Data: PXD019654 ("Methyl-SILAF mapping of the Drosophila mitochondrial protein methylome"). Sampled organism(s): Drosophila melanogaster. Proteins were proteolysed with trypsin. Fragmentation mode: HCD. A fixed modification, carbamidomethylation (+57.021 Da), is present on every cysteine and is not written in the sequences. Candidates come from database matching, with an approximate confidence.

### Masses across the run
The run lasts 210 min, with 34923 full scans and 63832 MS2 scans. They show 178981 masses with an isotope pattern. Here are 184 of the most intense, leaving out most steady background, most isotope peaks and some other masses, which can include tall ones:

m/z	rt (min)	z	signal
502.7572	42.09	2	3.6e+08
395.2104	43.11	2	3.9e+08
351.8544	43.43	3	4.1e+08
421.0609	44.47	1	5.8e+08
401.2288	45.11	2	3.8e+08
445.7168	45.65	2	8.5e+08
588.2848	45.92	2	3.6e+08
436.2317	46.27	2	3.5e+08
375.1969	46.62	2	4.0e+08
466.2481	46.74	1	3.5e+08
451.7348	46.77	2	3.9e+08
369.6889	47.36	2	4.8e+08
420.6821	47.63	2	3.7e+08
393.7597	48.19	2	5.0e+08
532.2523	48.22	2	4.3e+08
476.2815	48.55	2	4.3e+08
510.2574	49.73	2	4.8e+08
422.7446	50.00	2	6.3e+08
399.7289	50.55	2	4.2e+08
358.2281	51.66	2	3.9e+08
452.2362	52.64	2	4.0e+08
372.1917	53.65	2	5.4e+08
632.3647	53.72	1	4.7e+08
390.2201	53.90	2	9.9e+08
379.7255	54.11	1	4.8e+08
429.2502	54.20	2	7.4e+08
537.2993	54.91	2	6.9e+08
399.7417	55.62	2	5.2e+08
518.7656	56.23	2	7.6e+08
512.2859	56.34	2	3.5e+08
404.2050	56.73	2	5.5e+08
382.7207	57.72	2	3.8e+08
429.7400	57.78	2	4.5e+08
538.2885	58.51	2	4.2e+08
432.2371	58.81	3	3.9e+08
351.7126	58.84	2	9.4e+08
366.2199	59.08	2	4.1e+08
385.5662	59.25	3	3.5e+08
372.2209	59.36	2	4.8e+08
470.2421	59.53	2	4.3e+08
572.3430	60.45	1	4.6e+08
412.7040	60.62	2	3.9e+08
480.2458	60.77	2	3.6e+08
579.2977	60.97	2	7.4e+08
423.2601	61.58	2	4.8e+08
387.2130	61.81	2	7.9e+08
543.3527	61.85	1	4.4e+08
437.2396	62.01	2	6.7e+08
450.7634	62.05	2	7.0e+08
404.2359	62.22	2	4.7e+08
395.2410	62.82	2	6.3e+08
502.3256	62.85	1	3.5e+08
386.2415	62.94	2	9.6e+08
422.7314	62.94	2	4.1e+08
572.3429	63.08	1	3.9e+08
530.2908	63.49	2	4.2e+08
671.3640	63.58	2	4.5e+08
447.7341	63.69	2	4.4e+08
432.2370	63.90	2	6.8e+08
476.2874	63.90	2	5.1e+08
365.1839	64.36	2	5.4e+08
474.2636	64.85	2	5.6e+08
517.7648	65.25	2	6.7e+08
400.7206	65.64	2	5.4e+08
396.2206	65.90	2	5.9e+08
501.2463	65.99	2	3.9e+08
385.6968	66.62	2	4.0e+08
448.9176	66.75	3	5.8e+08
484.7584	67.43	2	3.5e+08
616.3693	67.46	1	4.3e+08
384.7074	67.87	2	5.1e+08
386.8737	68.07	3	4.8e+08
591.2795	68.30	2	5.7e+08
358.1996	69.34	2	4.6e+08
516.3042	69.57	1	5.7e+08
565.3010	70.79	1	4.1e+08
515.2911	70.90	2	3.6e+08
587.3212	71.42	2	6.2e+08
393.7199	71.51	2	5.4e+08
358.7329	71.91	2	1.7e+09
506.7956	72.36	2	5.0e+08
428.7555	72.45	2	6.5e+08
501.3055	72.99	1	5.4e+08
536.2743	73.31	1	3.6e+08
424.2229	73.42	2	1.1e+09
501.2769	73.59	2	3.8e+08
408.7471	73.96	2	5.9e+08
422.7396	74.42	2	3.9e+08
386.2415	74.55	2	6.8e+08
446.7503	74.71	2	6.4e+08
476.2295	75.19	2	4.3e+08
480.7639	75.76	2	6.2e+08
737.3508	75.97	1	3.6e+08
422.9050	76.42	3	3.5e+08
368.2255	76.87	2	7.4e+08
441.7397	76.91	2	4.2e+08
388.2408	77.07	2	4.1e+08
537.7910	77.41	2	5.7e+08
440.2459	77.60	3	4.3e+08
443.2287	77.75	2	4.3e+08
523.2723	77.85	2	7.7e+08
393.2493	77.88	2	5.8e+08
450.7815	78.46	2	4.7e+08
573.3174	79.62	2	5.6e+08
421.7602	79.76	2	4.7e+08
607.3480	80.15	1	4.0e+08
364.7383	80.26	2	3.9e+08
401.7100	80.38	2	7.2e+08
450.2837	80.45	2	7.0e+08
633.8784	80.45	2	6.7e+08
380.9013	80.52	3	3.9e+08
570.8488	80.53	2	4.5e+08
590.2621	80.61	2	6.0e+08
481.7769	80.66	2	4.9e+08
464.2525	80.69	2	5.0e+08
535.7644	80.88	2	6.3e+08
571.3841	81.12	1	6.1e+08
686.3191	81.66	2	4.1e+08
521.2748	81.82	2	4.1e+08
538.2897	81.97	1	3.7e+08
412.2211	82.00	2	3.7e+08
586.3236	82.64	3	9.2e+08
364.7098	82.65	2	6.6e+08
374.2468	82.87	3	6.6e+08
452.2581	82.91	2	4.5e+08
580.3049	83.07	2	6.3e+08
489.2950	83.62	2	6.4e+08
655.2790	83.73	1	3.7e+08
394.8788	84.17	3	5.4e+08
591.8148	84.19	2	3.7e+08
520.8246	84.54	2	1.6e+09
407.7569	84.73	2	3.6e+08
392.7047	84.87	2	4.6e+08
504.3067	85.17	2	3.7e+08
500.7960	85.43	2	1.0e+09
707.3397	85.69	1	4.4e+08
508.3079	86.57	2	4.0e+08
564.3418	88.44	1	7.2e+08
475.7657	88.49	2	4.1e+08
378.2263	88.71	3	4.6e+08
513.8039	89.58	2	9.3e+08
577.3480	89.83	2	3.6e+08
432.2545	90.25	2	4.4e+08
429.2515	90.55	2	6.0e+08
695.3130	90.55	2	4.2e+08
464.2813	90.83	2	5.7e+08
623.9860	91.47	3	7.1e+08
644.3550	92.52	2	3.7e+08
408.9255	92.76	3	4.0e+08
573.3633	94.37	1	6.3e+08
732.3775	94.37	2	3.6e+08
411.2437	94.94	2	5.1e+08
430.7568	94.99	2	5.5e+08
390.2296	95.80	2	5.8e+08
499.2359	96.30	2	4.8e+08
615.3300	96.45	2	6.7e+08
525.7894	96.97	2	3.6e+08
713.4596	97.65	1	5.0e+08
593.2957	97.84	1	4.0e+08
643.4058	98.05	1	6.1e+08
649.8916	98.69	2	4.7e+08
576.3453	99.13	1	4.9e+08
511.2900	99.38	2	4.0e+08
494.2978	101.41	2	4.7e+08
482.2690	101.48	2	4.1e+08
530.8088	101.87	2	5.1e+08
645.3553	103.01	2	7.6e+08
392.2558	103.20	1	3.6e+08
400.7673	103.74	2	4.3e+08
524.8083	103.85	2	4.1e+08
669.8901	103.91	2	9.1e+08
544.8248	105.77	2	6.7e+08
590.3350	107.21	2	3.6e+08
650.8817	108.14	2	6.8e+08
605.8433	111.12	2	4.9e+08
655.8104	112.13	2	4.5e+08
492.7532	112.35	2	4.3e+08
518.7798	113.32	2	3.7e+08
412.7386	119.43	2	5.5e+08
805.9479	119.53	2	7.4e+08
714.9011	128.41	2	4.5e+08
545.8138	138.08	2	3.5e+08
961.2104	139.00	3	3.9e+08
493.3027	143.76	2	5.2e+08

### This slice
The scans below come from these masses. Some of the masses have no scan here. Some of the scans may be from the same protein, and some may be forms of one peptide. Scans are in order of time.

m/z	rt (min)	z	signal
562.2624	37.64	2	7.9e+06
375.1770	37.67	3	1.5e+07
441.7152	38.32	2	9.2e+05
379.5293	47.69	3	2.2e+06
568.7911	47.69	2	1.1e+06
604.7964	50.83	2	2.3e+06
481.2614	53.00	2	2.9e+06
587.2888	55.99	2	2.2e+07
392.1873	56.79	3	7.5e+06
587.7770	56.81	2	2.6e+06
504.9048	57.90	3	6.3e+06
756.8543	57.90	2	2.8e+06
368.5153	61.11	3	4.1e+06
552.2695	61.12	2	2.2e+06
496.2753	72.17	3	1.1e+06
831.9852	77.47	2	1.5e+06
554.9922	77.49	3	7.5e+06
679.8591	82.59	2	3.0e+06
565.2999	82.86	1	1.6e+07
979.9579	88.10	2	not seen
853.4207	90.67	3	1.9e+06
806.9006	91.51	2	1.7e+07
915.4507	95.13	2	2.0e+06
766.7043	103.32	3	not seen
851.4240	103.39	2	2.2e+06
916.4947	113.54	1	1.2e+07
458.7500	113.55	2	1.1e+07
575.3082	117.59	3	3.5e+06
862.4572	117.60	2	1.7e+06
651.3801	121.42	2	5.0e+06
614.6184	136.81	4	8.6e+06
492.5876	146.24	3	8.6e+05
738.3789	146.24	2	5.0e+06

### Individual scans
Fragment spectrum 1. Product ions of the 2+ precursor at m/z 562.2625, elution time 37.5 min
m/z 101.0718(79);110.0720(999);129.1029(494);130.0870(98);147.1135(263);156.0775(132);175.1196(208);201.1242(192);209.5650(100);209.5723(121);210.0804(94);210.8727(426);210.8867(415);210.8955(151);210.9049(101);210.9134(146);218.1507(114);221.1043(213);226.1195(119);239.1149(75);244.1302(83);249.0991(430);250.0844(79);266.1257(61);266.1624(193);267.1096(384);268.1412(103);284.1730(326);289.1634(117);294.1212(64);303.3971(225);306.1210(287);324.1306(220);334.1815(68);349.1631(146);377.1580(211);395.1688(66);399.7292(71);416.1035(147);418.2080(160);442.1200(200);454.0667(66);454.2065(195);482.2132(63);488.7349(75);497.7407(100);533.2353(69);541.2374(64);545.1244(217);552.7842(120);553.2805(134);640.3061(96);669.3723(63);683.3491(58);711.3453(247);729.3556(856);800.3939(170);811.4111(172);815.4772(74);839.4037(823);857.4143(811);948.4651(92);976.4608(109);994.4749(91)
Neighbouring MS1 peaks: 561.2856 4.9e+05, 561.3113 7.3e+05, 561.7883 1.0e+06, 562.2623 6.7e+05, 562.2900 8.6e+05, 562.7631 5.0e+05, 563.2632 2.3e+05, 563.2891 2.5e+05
Best match: EHGAPVDENR (confidence 99%)
Fragment annotation: y1 (175.1196); y2 (289.1634); y3 (418.2080); y4 (533.2353); y6 (729.3556); y7 (800.3939); y8 (857.4143); y9 (994.4749); y9^2 (497.7407); b2 (267.1096); b3 (324.1306); b4 (395.1688); y6-H2O (711.3453); y8-H2O (839.4037); y9-H2O (976.4608); y9-H2O^2 (488.7349); b2-H2O (249.0991); b3-H2O (306.1210); b4-H2O (377.1580); a2 (239.1149); int. GAP (226.1195); int. HGA (266.1257); imm. H (110.0720)

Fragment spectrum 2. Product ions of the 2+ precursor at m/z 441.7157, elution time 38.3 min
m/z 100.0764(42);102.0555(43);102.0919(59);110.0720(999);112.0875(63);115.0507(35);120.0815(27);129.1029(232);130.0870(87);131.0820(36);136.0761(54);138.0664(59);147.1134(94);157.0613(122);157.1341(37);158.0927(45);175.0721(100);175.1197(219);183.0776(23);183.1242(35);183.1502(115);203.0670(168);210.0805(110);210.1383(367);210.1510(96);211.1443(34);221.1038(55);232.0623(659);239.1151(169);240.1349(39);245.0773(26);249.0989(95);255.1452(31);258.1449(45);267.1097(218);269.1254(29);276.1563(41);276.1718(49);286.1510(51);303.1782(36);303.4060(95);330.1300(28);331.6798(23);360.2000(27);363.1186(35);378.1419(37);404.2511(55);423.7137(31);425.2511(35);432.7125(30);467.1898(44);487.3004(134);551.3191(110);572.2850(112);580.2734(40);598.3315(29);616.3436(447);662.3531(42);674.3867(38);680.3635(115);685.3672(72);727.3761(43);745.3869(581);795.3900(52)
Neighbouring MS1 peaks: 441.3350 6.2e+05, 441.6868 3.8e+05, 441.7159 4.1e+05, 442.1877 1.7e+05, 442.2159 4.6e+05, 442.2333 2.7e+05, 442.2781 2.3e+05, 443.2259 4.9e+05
Best match: SDEFKEK (confidence 90%)
Fragment annotation: y1 (147.1134); y2 (276.1563); y3 (404.2511); y4 (551.3191); y5 (680.3635); y6 (795.3900); b2 (203.0670); y1-H2O (129.1029); y1-NH3 (130.0870); y2-H2O (258.1449); y5-H2O (662.3531); y5-H2O^2 (331.6798); a2 (175.0721); precursor-H2O^2 (432.7125); imm. E (102.0555); imm. F (120.0815)

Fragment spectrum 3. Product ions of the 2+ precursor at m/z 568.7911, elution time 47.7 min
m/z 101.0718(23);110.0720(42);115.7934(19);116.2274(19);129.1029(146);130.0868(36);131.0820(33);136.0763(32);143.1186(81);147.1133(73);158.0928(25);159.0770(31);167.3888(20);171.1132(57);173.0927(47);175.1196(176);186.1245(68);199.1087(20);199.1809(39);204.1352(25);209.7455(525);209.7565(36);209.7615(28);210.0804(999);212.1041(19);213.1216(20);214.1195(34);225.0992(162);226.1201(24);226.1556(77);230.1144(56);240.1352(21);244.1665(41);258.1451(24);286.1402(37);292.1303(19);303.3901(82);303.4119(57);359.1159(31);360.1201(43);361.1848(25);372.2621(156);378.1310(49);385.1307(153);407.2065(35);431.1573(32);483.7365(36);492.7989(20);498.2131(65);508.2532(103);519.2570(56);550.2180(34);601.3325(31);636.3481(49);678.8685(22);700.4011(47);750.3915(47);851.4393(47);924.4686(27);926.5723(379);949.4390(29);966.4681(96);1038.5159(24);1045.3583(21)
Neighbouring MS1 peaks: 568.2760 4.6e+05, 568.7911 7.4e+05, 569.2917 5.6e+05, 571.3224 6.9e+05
Best match: VADTNKFADR (confidence 99%)
Fragment annotation: y1 (175.1196); y3 (361.1848); y4 (508.2532); y5 (636.3481); y6 (750.3915); y7 (851.4393); y8 (966.4681); y8^2 (483.7365); y9^2 (519.2570); b2 (171.1132); b3 (286.1402); y1-NH3 (158.0928); y8-NH3 (949.4390); a2 (143.1186); a3 (258.1451)

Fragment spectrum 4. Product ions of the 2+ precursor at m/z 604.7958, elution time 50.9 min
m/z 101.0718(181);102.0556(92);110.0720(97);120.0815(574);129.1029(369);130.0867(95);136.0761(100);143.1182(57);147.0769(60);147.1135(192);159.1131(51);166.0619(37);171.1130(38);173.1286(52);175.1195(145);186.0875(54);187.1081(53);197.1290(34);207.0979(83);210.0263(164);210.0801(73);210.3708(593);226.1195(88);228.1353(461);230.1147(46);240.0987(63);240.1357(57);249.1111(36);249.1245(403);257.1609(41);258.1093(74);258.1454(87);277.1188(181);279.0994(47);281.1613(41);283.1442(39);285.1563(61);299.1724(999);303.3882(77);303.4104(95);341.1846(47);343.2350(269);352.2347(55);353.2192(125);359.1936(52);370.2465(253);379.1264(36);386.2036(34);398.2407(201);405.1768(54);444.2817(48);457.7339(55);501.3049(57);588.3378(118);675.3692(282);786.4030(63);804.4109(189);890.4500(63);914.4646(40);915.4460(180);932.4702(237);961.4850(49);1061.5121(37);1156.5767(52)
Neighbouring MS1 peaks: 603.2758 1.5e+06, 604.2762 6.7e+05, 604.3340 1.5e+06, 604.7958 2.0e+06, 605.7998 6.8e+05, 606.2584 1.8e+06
Best match: FEQESSGTPVK (confidence 99%)
Fragment annotation: y1 (147.1135); y3 (343.2350); y4 (444.2817); y5 (501.3049); y6 (588.3378); y7 (675.3692); y8 (804.4109); y9 (932.4702); y10 (1061.5121); b2 (277.1188); b3 (405.1768); y1-H2O (129.1029); y1-NH3 (130.0867); y8-H2O (786.4030); y9-H2O (914.4646); y9-NH3 (915.4460); y9-H2O^2 (457.7339); a2 (249.1245); imm. Q (101.0718); imm. E (102.0556); imm. F (120.0815)

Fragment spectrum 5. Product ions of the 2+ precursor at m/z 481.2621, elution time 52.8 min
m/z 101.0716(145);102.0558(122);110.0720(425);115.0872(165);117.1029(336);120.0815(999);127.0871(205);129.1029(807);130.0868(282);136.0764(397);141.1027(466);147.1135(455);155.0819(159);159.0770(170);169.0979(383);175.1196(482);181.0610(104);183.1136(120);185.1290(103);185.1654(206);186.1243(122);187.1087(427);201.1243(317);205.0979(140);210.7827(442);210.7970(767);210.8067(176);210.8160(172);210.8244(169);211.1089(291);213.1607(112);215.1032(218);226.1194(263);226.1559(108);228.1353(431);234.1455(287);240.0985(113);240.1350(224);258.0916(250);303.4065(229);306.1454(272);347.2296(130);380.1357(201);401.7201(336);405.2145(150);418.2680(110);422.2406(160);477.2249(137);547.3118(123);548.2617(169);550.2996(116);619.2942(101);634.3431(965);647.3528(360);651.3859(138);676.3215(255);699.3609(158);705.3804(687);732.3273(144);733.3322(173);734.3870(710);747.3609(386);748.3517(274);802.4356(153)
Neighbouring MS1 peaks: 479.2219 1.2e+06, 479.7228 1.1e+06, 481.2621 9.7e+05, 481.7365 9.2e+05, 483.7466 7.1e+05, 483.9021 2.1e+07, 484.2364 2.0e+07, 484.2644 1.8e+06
Best match: VQSPQQFK (confidence 99%)
Fragment annotation: y1 (147.1135); y3 (422.2406); y4 (550.2996); y5 (647.3528); y6 (734.3870); b2 (228.1353); y1-H2O (129.1029); y1-NH3 (130.0868); y3-NH3 (405.2145); b2-NH3 (211.1089); imm. Q (101.0716); imm. F (120.0815)

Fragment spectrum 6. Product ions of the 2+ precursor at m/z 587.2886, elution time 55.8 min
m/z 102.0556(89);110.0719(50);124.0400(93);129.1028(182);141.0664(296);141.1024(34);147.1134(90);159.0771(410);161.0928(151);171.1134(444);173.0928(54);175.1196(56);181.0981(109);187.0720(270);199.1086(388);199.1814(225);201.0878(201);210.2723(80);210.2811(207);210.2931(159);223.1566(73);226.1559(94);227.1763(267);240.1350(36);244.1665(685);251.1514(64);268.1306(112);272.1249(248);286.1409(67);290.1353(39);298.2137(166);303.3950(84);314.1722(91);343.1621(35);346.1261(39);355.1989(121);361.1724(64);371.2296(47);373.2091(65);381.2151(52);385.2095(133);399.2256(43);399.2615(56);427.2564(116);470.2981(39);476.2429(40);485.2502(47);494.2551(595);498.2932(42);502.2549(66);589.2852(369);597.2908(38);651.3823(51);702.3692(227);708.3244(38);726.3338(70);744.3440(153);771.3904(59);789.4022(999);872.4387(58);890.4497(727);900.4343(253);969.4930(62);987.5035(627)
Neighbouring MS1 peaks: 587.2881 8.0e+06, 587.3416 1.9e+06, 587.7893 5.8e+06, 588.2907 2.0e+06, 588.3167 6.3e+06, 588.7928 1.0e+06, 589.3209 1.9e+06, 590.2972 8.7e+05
Best match: GEPTSLSEEPK (confidence 99%)
Fragment annotation: y1 (147.1134); y2 (244.1665); y3 (373.2091); y4 (502.2549); y5 (589.2852); y6 (702.3692); y7 (789.4022); y8 (890.4497); y9 (987.5035); y9^2 (494.2551); b2 (187.0720); y1-H2O (129.1028); y2-H2O (226.1559); y3-H2O (355.1989); y5-H2O^2 (286.1409); y7-H2O (771.3904); y8-H2O (872.4387); y9-H2O (969.4930); y9-H2O^2 (485.2502); a2 (159.0771); int. PT-CO (171.1134); int. PT-H2O (181.0981); int. PT (199.1086); int. SEE (346.1261); int. PTSL (399.2256); imm. E (102.0556)

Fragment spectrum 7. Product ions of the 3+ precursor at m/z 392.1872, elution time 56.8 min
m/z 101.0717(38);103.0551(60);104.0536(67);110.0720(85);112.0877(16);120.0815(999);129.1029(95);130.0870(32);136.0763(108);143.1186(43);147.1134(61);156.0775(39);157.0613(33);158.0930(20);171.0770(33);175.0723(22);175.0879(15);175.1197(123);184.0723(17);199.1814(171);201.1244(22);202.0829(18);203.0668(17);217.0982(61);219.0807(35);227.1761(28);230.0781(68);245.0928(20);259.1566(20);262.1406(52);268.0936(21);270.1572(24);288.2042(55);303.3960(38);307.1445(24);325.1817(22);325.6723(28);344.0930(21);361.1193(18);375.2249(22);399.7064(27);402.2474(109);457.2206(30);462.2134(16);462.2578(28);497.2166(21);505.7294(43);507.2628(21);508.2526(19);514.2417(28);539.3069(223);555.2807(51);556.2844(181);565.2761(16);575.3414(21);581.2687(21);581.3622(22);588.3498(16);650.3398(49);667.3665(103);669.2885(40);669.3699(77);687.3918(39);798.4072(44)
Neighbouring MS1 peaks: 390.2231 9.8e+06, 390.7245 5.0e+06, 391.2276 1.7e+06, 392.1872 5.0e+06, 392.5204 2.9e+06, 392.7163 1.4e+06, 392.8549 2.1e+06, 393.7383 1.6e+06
Best match: FNDMQHNLR (confidence 99%)
Fragment annotation: y1 (175.1197); y2 (288.2042); y3 (402.2474); y4 (539.3069); y4^2 (270.1572); y5 (667.3665); y6 (798.4072); y6^2 (399.7064); y7^2 (457.2206); y8^2 (514.2417); y1-NH3 (158.0930); y5-NH3 (650.3398); y5-NH3^2 (325.6723); y8-NH3^2 (505.7294); b2-NH3 (245.0928); int. ND-CO (202.0829); int. ND (230.0781); int. NDM (361.1193); imm. Q (101.0717); imm. M (104.0536); imm. H (110.0720); imm. R-NH3 (112.0877); imm. F (120.0815)

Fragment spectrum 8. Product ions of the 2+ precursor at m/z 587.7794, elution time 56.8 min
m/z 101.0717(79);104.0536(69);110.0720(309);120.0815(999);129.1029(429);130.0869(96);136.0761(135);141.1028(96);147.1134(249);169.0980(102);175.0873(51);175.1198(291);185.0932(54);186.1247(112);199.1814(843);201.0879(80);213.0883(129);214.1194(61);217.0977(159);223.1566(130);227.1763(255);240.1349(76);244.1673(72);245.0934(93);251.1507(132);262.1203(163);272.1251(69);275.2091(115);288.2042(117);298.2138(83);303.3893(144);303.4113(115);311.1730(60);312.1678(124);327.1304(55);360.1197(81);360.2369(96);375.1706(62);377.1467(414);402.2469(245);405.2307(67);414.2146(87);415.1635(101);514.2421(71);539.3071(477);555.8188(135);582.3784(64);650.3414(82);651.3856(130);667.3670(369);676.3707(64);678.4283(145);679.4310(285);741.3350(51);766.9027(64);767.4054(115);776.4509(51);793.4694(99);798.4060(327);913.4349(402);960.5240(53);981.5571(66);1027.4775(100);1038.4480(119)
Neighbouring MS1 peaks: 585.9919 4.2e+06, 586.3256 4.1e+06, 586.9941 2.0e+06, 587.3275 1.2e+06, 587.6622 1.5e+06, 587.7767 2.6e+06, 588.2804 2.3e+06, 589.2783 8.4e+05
Same neutral mass as scan 7, in a different charge state and at about the same time. The peaks in common include that scan's y1, y2, y3, y4, y5, y6 and y8^2.
Best match: FNDMQHNLR (confidence 99%)
Fragment annotation: y1 (175.1198); y2 (288.2042); y3 (402.2469); y4 (539.3071); y5 (667.3670); y6 (798.4060); y7 (913.4349); y8 (1027.4775); y8^2 (514.2421); b2 (262.1203); b3 (377.1467); y5-NH3 (650.3414); b2-NH3 (245.0934); b3-NH3 (360.1197); imm. Q (101.0717); imm. M (104.0536); imm. H (110.0720); imm. F (120.0815)

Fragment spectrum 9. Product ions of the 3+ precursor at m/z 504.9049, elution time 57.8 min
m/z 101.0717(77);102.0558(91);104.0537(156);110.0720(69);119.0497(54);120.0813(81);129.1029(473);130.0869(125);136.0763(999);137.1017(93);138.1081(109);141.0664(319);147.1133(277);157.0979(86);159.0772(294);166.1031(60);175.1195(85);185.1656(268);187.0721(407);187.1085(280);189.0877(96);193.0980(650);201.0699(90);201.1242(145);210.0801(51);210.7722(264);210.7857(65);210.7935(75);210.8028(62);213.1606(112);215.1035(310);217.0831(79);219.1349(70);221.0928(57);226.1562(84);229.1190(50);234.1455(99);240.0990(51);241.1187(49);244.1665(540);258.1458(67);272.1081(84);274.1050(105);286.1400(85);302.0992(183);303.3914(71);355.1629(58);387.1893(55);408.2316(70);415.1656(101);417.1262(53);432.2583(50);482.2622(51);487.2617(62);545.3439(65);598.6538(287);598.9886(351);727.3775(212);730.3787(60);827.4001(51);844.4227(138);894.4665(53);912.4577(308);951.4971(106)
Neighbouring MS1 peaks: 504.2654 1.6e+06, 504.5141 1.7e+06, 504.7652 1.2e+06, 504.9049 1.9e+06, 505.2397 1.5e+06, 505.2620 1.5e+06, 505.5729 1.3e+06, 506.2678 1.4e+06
Best match: ADADDLGQGGHELSK (confidence 90%)
Fragment annotation: y1 (147.1133); y2 (234.1455); y7 (727.3775); y9 (912.4577); b2 (187.0721); y1-H2O (129.1029); y1-NH3 (130.0869); b3-H2O (240.0990); a2 (159.0772); imm. Q (101.0717); imm. E (102.0558); imm. H (110.0720)

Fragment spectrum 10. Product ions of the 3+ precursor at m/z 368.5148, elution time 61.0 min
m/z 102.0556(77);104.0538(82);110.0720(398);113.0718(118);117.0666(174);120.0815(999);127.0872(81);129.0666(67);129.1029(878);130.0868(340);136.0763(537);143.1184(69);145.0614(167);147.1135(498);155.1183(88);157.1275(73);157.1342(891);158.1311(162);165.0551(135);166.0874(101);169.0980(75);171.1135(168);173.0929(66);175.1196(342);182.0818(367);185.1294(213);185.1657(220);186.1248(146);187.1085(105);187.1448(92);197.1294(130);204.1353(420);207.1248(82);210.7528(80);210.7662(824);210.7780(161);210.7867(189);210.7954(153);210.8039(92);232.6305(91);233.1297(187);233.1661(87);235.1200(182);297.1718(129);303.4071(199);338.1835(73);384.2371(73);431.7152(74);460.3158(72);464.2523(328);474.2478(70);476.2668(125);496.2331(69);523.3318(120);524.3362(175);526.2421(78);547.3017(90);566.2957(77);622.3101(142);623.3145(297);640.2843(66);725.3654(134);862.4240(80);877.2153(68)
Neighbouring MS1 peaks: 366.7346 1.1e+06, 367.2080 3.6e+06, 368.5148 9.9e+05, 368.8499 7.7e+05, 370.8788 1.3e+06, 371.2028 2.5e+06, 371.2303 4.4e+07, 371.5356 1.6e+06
Best match: SGPHFNPYGK (confidence 99%)
Fragment annotation: y1 (147.1135); y2 (204.1353); y4 (464.2523); y4^2 (232.6305); y6 (725.3654); y7 (862.4240); y7^2 (431.7152); b2 (145.0614); b5 (526.2421); b6 (640.2843); y1-H2O (129.1029); y1-NH3 (130.0868); y2-H2O (186.1248); y2-NH3 (187.1085); a2 (117.0666); int. PHFN (496.2331); imm. H (110.0720); imm. F (120.0815); imm. Y (136.0763)

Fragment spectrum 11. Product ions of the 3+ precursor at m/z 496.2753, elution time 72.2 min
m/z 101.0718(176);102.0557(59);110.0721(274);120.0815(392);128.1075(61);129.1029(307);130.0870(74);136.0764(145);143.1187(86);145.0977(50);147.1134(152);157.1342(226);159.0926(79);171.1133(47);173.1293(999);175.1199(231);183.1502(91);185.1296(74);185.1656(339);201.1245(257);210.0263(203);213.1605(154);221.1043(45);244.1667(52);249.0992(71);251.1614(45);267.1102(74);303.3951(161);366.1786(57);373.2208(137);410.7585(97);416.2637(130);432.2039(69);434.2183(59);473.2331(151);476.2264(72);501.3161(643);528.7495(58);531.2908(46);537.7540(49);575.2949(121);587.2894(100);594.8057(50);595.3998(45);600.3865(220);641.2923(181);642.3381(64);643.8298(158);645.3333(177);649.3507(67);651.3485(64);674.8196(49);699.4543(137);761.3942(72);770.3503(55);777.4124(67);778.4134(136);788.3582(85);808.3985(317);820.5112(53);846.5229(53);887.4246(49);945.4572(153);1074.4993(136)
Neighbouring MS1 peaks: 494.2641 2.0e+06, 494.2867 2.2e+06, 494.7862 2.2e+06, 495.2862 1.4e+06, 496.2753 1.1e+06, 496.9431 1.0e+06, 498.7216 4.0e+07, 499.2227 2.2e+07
Best match: TPGGAQEFVVPTRK (confidence 90%)
Fragment annotation: y1 (147.1134); y4 (501.3161); y4^2 (251.1614); y5 (600.3865); y6 (699.4543); y7 (846.5229); b7 (641.2923); b8 (788.3582); b9 (887.4246); y1-H2O (129.1029); y1-NH3 (130.0870); b5-H2O (366.1786); b8-H2O (770.3503); a2 (171.1133); imm. Q (101.0718); imm. E (102.0557); imm. F (120.0815)

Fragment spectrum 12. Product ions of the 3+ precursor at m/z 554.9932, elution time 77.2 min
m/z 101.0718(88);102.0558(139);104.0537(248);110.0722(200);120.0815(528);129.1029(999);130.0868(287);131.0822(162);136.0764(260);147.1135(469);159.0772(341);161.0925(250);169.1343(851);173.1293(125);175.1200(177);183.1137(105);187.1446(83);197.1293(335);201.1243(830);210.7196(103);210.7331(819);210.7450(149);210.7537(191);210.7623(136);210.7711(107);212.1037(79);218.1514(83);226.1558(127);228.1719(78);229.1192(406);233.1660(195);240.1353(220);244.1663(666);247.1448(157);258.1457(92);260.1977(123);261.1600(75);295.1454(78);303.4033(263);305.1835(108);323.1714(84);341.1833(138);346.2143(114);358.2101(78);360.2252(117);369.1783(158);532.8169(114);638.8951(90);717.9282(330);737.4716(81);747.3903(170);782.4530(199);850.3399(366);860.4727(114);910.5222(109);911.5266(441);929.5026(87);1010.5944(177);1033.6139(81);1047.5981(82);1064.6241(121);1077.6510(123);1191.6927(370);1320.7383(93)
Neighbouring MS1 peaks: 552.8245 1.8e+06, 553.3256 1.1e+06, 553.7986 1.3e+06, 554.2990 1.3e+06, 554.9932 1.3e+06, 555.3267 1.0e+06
Best match: VEGTVIPRPAATINPK (confidence 90%)
Fragment annotation: y1 (147.1135); y2 (244.1663); y3 (358.2101); y10 (1064.6241); y10^2 (532.8169); y12^2 (638.8951); y14^2 (717.9282); y15^2 (782.4530); b2 (229.1192); y1-H2O (129.1029); y1-NH3 (130.0868); y2-H2O (226.1558); y3-NH3 (341.1833); y10-NH3 (1047.5981); b4-H2O (369.1783); a2 (201.1243); a3 (258.1457); int. PAA (240.1353); imm. E (102.0558)

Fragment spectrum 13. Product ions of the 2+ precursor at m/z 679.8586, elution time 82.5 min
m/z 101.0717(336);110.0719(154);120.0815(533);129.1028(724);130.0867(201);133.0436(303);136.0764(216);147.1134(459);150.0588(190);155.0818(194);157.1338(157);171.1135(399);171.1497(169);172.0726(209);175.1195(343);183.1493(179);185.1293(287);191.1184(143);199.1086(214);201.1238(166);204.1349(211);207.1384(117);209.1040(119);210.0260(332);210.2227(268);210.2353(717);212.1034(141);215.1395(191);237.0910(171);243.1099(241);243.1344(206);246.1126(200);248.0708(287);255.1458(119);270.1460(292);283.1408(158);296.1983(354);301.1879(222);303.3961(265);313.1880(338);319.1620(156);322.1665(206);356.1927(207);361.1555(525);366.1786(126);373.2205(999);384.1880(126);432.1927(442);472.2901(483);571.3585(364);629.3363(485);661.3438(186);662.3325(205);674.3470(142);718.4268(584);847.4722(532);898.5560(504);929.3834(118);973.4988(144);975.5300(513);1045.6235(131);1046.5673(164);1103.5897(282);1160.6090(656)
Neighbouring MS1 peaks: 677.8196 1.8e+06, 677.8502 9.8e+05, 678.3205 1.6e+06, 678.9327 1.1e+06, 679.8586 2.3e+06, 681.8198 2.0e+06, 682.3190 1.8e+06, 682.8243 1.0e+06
Against scan 11, this peptide measures about 128.10 Da lighter. Moved by the same mass: that scan's y4 to 373.2205 (y3 here), y5 to 472.2901 (y4 here), y6 to 571.3585 (y5 here), y7 to 718.4268 (y6 here).
Best match: TPGGAQEFVVPTR (confidence 99%)
Fragment annotation: y1 (175.1195); y3 (373.2205); y4 (472.2901); y5 (571.3585); y6 (718.4268); y7 (847.4722); y8 (975.5300); y9 (1046.5673); y10 (1103.5897); y11 (1160.6090); y12^2 (629.3363); b2 (199.1086); b5 (384.1880); y3-NH3 (356.1927); b5-H2O (366.1786); a2 (171.1135); int. PGG (212.1034); int. PGGA (283.1408); int. VVP (296.1983); imm. Q (101.0717); imm. F (120.0815)

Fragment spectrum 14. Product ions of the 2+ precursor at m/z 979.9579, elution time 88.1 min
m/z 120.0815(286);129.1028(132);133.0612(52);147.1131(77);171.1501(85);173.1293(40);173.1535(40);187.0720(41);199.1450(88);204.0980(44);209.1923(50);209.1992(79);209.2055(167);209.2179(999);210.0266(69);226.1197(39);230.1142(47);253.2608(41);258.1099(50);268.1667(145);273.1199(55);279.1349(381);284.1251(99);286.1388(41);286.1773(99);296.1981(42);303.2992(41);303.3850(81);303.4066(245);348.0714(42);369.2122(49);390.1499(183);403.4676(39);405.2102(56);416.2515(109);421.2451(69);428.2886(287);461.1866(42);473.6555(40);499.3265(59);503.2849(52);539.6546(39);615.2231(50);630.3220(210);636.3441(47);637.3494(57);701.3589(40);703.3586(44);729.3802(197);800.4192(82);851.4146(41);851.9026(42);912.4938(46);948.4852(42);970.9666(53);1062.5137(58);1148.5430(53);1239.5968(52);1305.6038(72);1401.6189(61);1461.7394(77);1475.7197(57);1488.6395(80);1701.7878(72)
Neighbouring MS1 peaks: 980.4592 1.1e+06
Best match: QEPEGLNEDFAPESPATK (confidence 99%)
Fragment annotation: y1 (147.1131); y4 (416.2515); y5 (503.2849); y7 (729.3802); y8 (800.4192); y10 (1062.5137); y12 (1305.6038); y14 (1475.7197); y16 (1701.7878); y16^2 (851.4146); b2 (258.1099); y1-H2O (129.1028); a2 (230.1142); int. PEG (284.1251); imm. F (120.0815)

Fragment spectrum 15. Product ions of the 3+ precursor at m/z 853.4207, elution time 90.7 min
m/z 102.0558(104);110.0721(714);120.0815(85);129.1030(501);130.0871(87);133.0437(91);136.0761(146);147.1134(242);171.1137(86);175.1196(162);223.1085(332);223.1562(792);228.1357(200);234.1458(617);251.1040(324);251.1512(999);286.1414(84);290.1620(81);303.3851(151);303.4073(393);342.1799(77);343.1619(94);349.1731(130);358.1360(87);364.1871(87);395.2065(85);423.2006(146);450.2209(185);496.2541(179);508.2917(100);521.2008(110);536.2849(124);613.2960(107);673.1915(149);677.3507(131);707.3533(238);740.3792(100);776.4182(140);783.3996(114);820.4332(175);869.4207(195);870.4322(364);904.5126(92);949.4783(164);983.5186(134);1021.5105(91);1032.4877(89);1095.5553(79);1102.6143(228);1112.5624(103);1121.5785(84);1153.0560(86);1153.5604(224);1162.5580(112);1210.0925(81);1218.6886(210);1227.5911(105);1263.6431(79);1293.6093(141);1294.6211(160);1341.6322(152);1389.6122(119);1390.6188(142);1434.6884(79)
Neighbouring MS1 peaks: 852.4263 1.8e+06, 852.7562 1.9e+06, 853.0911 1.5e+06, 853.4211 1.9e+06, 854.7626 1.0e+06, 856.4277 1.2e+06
Best match: HLGDLGNIEATGDCPTKVNITDSK via the M+3 peak (confidence 90%)
Fragment annotation: y1 (147.1134); y2 (234.1458); y3 (349.1731); y4 (450.2209); y6 (677.3507); y7 (776.4182); y8 (904.5126); y10 (1102.6143); y13 (1434.6884); y22^2 (1153.0560); b2 (251.1512); b4 (423.2006); b5 (536.2849); b7 (707.3533); b8 (820.4332); b9 (949.4783); b13 (1293.6093); y1-H2O (129.1030); y1-NH3 (130.0871); b3-H2O (290.1620); a2 (223.1562); a4 (395.2065); a5 (508.2917); int. LG (171.1137); int. NI (228.1357); int. LGD (286.1414); int. GDLG (343.1619); imm. E (102.0558); imm. H (110.0721); imm. C(cam) (133.0437); y22^2 M+1 (1153.5604); b13 M+1 (1294.6211)

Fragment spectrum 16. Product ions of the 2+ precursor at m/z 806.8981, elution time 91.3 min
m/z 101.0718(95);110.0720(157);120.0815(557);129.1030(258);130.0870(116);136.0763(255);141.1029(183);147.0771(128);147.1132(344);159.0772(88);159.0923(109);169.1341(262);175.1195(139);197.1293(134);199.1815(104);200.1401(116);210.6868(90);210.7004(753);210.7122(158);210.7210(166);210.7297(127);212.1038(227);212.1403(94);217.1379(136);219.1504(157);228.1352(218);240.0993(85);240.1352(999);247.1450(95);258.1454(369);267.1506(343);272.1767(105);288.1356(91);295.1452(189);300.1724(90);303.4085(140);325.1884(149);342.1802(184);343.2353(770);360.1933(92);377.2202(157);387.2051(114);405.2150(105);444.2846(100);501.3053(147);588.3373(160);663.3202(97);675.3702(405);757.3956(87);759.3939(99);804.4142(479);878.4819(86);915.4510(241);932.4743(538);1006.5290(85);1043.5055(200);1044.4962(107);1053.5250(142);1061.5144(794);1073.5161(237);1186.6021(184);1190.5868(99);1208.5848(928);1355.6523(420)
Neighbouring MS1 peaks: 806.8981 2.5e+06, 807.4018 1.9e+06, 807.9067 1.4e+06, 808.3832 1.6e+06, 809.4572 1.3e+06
Relative to scan 4, this peptide measures about 404.20 Da heavier. Recurring here: scan 4's y3, y4, y5, y6, y7, y8, y9 and y10.
Best match: GTVFFEQESSGTPVK (confidence 99%)
Fragment annotation: y1 (147.1132); y3 (343.2353); y4 (444.2846); y5 (501.3053); y6 (588.3373); y7 (675.3702); y8 (804.4142); y9 (932.4743); y10 (1061.5144); y11 (1208.5848); y12 (1355.6523); b2 (159.0772); b3 (258.1454); b4 (405.2150); y1-H2O (129.1030); y1-NH3 (130.0870); y9-NH3 (915.4510); y10-H2O (1043.5055); y10-NH3 (1044.4962); b3-H2O (240.1352); b4-H2O (387.2051); b6-H2O (663.3202); a4 (377.2202); int. PV-CO (169.1341); int. PV (197.1293); int. VF-CO (219.1504); int. VF (247.1450); int. FF-CO (267.1506); int. FF (295.1452); imm. Q (101.0718); imm. F (120.0815)

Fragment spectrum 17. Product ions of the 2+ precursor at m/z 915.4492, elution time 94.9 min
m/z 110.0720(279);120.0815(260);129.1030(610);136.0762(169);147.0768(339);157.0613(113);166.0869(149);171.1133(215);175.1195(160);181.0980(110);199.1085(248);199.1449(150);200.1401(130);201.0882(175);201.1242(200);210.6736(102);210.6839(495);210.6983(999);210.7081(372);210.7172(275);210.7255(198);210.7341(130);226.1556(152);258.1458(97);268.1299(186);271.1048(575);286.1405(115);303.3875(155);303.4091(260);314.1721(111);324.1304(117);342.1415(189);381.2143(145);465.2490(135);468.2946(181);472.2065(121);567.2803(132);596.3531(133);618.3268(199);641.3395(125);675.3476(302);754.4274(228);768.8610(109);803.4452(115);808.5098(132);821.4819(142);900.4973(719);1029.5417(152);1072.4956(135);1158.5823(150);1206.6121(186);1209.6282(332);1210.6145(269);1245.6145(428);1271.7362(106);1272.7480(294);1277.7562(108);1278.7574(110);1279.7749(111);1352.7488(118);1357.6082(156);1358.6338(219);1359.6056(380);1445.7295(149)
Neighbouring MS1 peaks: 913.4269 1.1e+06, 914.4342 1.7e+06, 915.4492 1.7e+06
Compared with scan 6, the neutral mass is about 656.32 Da heavier. Shifted by that mass: that scan's y1 to 803.4452 (y8 here), y2 to 900.4973 (y9 here), y3 to 1029.5417 (y10 here), y4 to 1158.5823 (y11 here), y5 to 1245.6145 (y12 here).
Best match: GEPTSLSEEPKGPGFGLQ (confidence 99%)
Fragment annotation: y1 (147.0768); y6 (618.3268); y7 (675.3476); y8 (803.4452); y9 (900.4973); y10 (1029.5417); y11 (1158.5823); y12 (1245.6145); y14 (1445.7295); b5 (472.2065); b6-H2O (567.2803); int. PTS-H2O (268.1299); int. PTS (286.1405); imm. F (120.0815)

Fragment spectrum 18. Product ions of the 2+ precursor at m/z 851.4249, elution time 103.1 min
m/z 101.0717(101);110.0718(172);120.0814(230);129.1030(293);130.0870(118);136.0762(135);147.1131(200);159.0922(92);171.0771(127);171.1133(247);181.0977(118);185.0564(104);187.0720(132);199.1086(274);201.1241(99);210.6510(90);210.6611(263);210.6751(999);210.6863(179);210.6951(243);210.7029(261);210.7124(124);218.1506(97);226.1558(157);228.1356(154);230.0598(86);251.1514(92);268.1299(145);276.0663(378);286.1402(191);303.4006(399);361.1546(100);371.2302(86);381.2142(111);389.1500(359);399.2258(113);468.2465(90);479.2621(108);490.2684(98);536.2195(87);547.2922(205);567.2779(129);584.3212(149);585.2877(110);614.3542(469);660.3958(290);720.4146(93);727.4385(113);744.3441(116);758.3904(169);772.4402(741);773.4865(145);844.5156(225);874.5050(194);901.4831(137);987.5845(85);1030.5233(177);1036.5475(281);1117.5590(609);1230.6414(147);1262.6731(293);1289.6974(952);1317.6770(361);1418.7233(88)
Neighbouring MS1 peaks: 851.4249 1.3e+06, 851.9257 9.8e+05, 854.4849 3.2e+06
Compared with scan 17, the neutral mass is about 128.05 Da lighter. Shifted by that mass: that scan's y6 to 490.2684 (y5 here), y7 to 547.2922 (y6 here), y9 to 772.4402 (y8 here), y10 to 901.4831 (y9 here), y11 to 1030.5233 (y10 here).
Best match: GEPTSLSEEPKGPGFGL (confidence 99%)
Fragment annotation: y5 (490.2684); y6 (547.2922); y8 (772.4402); y9 (901.4831); y10 (1030.5233); y11 (1117.5590); y12 (1230.6414); y13 (1317.6770); y14 (1418.7233); y15^2 (758.3904); b2 (187.0720); b6 (585.2877); y2-H2O (171.1133); b6-H2O (567.2779); int. PTS-H2O (268.1299); int. PTS (286.1402); int. PTSL (399.2258); int. PKGPGF (584.3212); imm. F (120.0814)

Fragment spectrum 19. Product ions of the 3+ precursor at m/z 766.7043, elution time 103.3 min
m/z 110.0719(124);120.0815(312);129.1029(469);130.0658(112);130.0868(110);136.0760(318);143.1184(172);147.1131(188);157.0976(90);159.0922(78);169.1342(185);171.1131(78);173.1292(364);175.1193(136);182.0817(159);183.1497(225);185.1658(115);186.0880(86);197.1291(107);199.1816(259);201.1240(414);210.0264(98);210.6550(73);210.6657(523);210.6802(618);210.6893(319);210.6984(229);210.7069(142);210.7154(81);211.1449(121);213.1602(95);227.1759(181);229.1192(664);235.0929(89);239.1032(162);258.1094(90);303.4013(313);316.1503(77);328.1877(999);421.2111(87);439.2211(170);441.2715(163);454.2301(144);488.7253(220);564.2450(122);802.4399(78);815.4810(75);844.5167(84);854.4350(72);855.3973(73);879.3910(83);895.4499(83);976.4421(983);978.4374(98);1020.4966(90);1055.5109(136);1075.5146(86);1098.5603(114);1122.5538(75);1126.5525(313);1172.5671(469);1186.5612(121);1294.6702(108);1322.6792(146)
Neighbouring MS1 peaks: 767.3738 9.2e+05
Best match: SLN[+0.9840]GRDPLSNAPVPISDEEMR (confidence 85%)
Fragment annotation: y1 (175.1193); y4 (564.2450); y7 (879.3910); y8 (976.4421); y8^2 (488.7253); y9 (1075.5146); y10 (1172.5671); b2 (201.1240); b3 (316.1503); b8 (854.4350); b10 (1055.5109); b11 (1126.5525); b13 (1322.6792); a2 (173.1292); a11 (1098.5603)

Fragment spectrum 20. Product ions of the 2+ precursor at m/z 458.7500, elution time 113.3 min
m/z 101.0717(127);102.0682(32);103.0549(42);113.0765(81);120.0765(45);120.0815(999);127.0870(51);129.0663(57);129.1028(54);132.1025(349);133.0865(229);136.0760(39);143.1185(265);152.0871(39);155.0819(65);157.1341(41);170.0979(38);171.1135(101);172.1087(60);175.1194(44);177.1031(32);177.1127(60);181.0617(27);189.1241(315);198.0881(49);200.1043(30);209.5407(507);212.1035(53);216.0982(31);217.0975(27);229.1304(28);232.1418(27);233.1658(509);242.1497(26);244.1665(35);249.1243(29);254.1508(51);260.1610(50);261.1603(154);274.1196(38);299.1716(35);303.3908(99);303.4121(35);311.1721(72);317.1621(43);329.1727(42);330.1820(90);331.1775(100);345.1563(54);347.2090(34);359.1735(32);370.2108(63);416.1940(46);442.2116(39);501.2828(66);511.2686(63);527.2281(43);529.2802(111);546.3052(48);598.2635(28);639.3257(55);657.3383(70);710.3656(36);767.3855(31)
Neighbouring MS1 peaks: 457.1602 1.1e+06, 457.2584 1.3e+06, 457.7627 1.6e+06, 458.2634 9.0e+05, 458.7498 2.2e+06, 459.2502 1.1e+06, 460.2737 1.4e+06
Best match: GPGFGLQAGL (confidence 99%)
Fragment annotation: y1 (132.1025); y2 (189.1241); y3 (260.1610); b2 (155.0819); b3 (212.1035); b4 (359.1735); b5 (416.1940); b6 (529.2802); b7 (657.3383); y2-H2O (171.1135); y3-H2O (242.1497); y4-H2O (370.2108); b6-H2O (511.2686); b7-H2O (639.3257); b8-H2O (710.3656); b9-H2O (767.3855); a2 (127.0870); a4 (331.1775); a6 (501.2828); int. GLQ (299.1716); imm. Q (101.0717); imm. F (120.0815)

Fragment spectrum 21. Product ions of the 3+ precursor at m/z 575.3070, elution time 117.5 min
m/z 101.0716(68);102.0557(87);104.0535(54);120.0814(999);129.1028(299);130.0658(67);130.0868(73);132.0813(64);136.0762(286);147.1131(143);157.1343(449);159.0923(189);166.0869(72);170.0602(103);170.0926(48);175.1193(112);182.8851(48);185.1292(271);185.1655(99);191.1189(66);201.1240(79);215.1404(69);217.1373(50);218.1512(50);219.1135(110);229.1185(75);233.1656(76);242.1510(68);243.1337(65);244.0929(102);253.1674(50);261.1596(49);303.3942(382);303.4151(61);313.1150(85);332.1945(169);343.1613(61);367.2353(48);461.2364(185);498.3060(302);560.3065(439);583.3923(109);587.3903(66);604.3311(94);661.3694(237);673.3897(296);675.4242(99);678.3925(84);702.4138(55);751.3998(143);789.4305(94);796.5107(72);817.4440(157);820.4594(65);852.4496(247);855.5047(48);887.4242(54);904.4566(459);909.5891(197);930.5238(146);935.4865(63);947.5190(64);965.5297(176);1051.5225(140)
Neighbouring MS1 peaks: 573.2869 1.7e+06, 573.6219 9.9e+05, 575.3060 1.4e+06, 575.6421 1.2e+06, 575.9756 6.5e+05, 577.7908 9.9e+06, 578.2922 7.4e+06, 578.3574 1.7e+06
Best match: IRLDYQDFLVENAK (confidence 99%)
Fragment annotation: y1 (147.1131); y2 (218.1512); y3 (332.1945); y4 (461.2364); y5 (560.3065); y6 (673.3897); y7 (820.4594); y8 (935.4865); b4 (498.3060); b5 (661.3694); b6 (789.4305); b7 (904.4566); b8 (1051.5225); y1-H2O (129.1028); y1-NH3 (130.0868); y2-NH3 (201.1240); b2-NH3 (253.1674); b7-NH3 (887.4242); int. LD (229.1185); int. FL-CO (233.1656); int. QD (244.0929); int. FL (261.1596); int. VEN (343.1613); imm. Q (101.0716); imm. E (102.0557); imm. F (120.0814); imm. Y (136.0762)

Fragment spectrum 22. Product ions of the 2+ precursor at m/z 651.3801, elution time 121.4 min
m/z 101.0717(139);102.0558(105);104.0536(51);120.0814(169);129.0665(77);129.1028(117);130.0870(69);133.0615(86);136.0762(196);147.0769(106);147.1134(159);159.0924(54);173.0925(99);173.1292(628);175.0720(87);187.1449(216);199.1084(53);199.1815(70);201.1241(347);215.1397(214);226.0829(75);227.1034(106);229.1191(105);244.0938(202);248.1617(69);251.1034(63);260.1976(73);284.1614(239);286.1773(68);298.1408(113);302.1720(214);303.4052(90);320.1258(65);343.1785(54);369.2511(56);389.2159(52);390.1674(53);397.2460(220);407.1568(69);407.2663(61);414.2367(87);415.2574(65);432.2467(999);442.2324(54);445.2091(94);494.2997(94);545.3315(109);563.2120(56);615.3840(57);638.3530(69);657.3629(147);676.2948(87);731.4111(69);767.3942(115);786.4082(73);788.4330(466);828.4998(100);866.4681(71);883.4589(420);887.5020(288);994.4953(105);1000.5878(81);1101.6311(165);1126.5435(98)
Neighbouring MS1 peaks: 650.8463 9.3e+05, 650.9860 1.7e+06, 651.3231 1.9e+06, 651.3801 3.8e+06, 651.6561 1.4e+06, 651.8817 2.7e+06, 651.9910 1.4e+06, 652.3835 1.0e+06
Best match: TVTLVGWIPSTK (confidence 99%)
Fragment annotation: y1 (147.1134); y2 (248.1617); y4 (432.2467); y5 (545.3315); y6 (731.4111); y7 (788.4330); y8 (887.5020); y9 (1000.5878); y10 (1101.6311); b2 (201.1241); b3 (302.1720); b4 (415.2574); y1-H2O (129.1028); y1-NH3 (130.0870); y4-H2O (414.2367); b3-H2O (284.1614); b4-H2O (397.2460); a2 (173.1292); int. TL-CO (187.1449); int. TL (215.1397); int. VGW (343.1785); imm. W (159.0924)

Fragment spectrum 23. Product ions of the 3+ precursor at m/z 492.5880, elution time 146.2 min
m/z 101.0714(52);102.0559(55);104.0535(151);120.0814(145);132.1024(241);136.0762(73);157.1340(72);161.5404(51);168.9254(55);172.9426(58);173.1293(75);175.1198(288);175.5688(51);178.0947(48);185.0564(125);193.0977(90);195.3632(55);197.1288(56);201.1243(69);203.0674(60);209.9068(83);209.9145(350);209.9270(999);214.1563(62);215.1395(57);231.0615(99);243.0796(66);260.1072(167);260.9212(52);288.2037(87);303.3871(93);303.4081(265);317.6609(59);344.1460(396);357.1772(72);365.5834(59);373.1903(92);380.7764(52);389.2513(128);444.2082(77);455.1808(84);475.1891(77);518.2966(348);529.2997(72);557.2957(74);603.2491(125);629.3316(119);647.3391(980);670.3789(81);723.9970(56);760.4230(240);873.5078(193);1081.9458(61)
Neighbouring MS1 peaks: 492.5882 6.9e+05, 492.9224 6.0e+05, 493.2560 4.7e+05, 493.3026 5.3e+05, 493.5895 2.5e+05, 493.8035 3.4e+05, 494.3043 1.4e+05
Best match: DDIMQLIEETLR (confidence 99%)
Fragment annotation: y1 (175.1198); y2 (288.2037); y3 (389.2513); y4 (518.2966); y5 (647.3391); y6 (760.4230); y7 (873.5078); b2 (231.0615); b3 (344.1460); b4 (475.1891); b5 (603.2491); y5-H2O (629.3316); a2 (203.0674); int. TL-H2O (197.1288); int. TL (215.1395); int. MQ (260.1072); int. IMQ (373.1903); imm. Q (101.0714); imm. E (102.0559); imm. M (104.0535)

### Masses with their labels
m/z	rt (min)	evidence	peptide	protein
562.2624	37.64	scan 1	EHGAPVDENR	Sod1
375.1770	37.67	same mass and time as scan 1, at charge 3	EHGAPVDENR	Sod1
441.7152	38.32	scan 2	SDEFKEK	AspRS-m
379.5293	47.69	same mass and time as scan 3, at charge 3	VADTNKFADR	AspRS-m
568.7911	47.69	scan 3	VADTNKFADR	AspRS-m
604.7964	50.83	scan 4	FEQESSGTPVK	Sod1
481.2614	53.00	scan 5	VQSPQQFK	AspRS-m
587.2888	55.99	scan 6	GEPTSLSEEPK	ND-24
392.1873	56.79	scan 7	FNDMQHNLR	AspRS-m
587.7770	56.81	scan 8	FNDMQHNLR	AspRS-m
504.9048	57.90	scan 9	ADADDLGQGGHELSK	Sod1
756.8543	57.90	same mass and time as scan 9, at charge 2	ADADDLGQGGHELSK	Sod1
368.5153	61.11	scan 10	SGPHFNPYGK	Sod1
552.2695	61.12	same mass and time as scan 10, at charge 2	SGPHFNPYGK	Sod1
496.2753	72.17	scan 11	TPGGAQEFVVPTRK	AspRS-m
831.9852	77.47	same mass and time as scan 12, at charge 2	VEGTVIPRPAATINPK	AspRS-m
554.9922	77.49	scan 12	VEGTVIPRPAATINPK	AspRS-m
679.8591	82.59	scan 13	TPGGAQEFVVPTR	AspRS-m
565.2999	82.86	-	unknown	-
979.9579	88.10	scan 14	QEPEGLNEDFAPESPATK	AspRS-m
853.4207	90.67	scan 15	HLGDLGNIEATGDCPTKVNITDSK via the M+3 peak	Sod1
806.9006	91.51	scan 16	GTVFFEQESSGTPVK	Sod1
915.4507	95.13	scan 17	GEPTSLSEEPKGPGFGLQ	ND-24
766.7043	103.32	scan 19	SLN[+0.9840]GRDPLSNAPVPISDEEMR	AspRS-m
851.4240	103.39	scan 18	GEPTSLSEEPKGPGFGL	ND-24
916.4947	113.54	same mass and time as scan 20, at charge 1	GPGFGLQAGL	ND-24
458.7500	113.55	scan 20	GPGFGLQAGL	ND-24
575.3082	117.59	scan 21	IRLDYQDFLVENAK	AspRS-m
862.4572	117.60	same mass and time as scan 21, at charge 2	IRLDYQDFLVENAK	AspRS-m
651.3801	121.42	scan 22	TVTLVGWIPSTK	AspRS-m
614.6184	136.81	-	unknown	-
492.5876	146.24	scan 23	DDIMQLIEETLR	AspRS-m
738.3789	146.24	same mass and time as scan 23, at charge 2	DDIMQLIEETLR	AspRS-m

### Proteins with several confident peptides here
- Scans 1, 4, 9, 10, 15 and 16: 6 peptides of Superoxide dismutase [Cu-Zn] (Sod1, P61851). These scans cover residues 15-29, 59-102 and 120-134 of its 153 residues.
- Scans 2, 3, 5, 7, 8, 11, 12, 13, 14, 19, 21, 22 and 23: 12 peptides of Aspartyl-tRNA synthetase, mitochondrial, isoform D (AspRS-m, M9PDL2). These scans cover residues 306-317, 453-462, 529-544, 592-600, 631-644, 652-659, 703-714, 763-769, 862-875, 1015-1035 and 1088-1105 of its 1139 residues.
- Scans 6, 17, 18 and 20: 4 peptides of GH08937p (ND-24, Q7JYN2). These scans cover residues 249-269 of its 269 residues.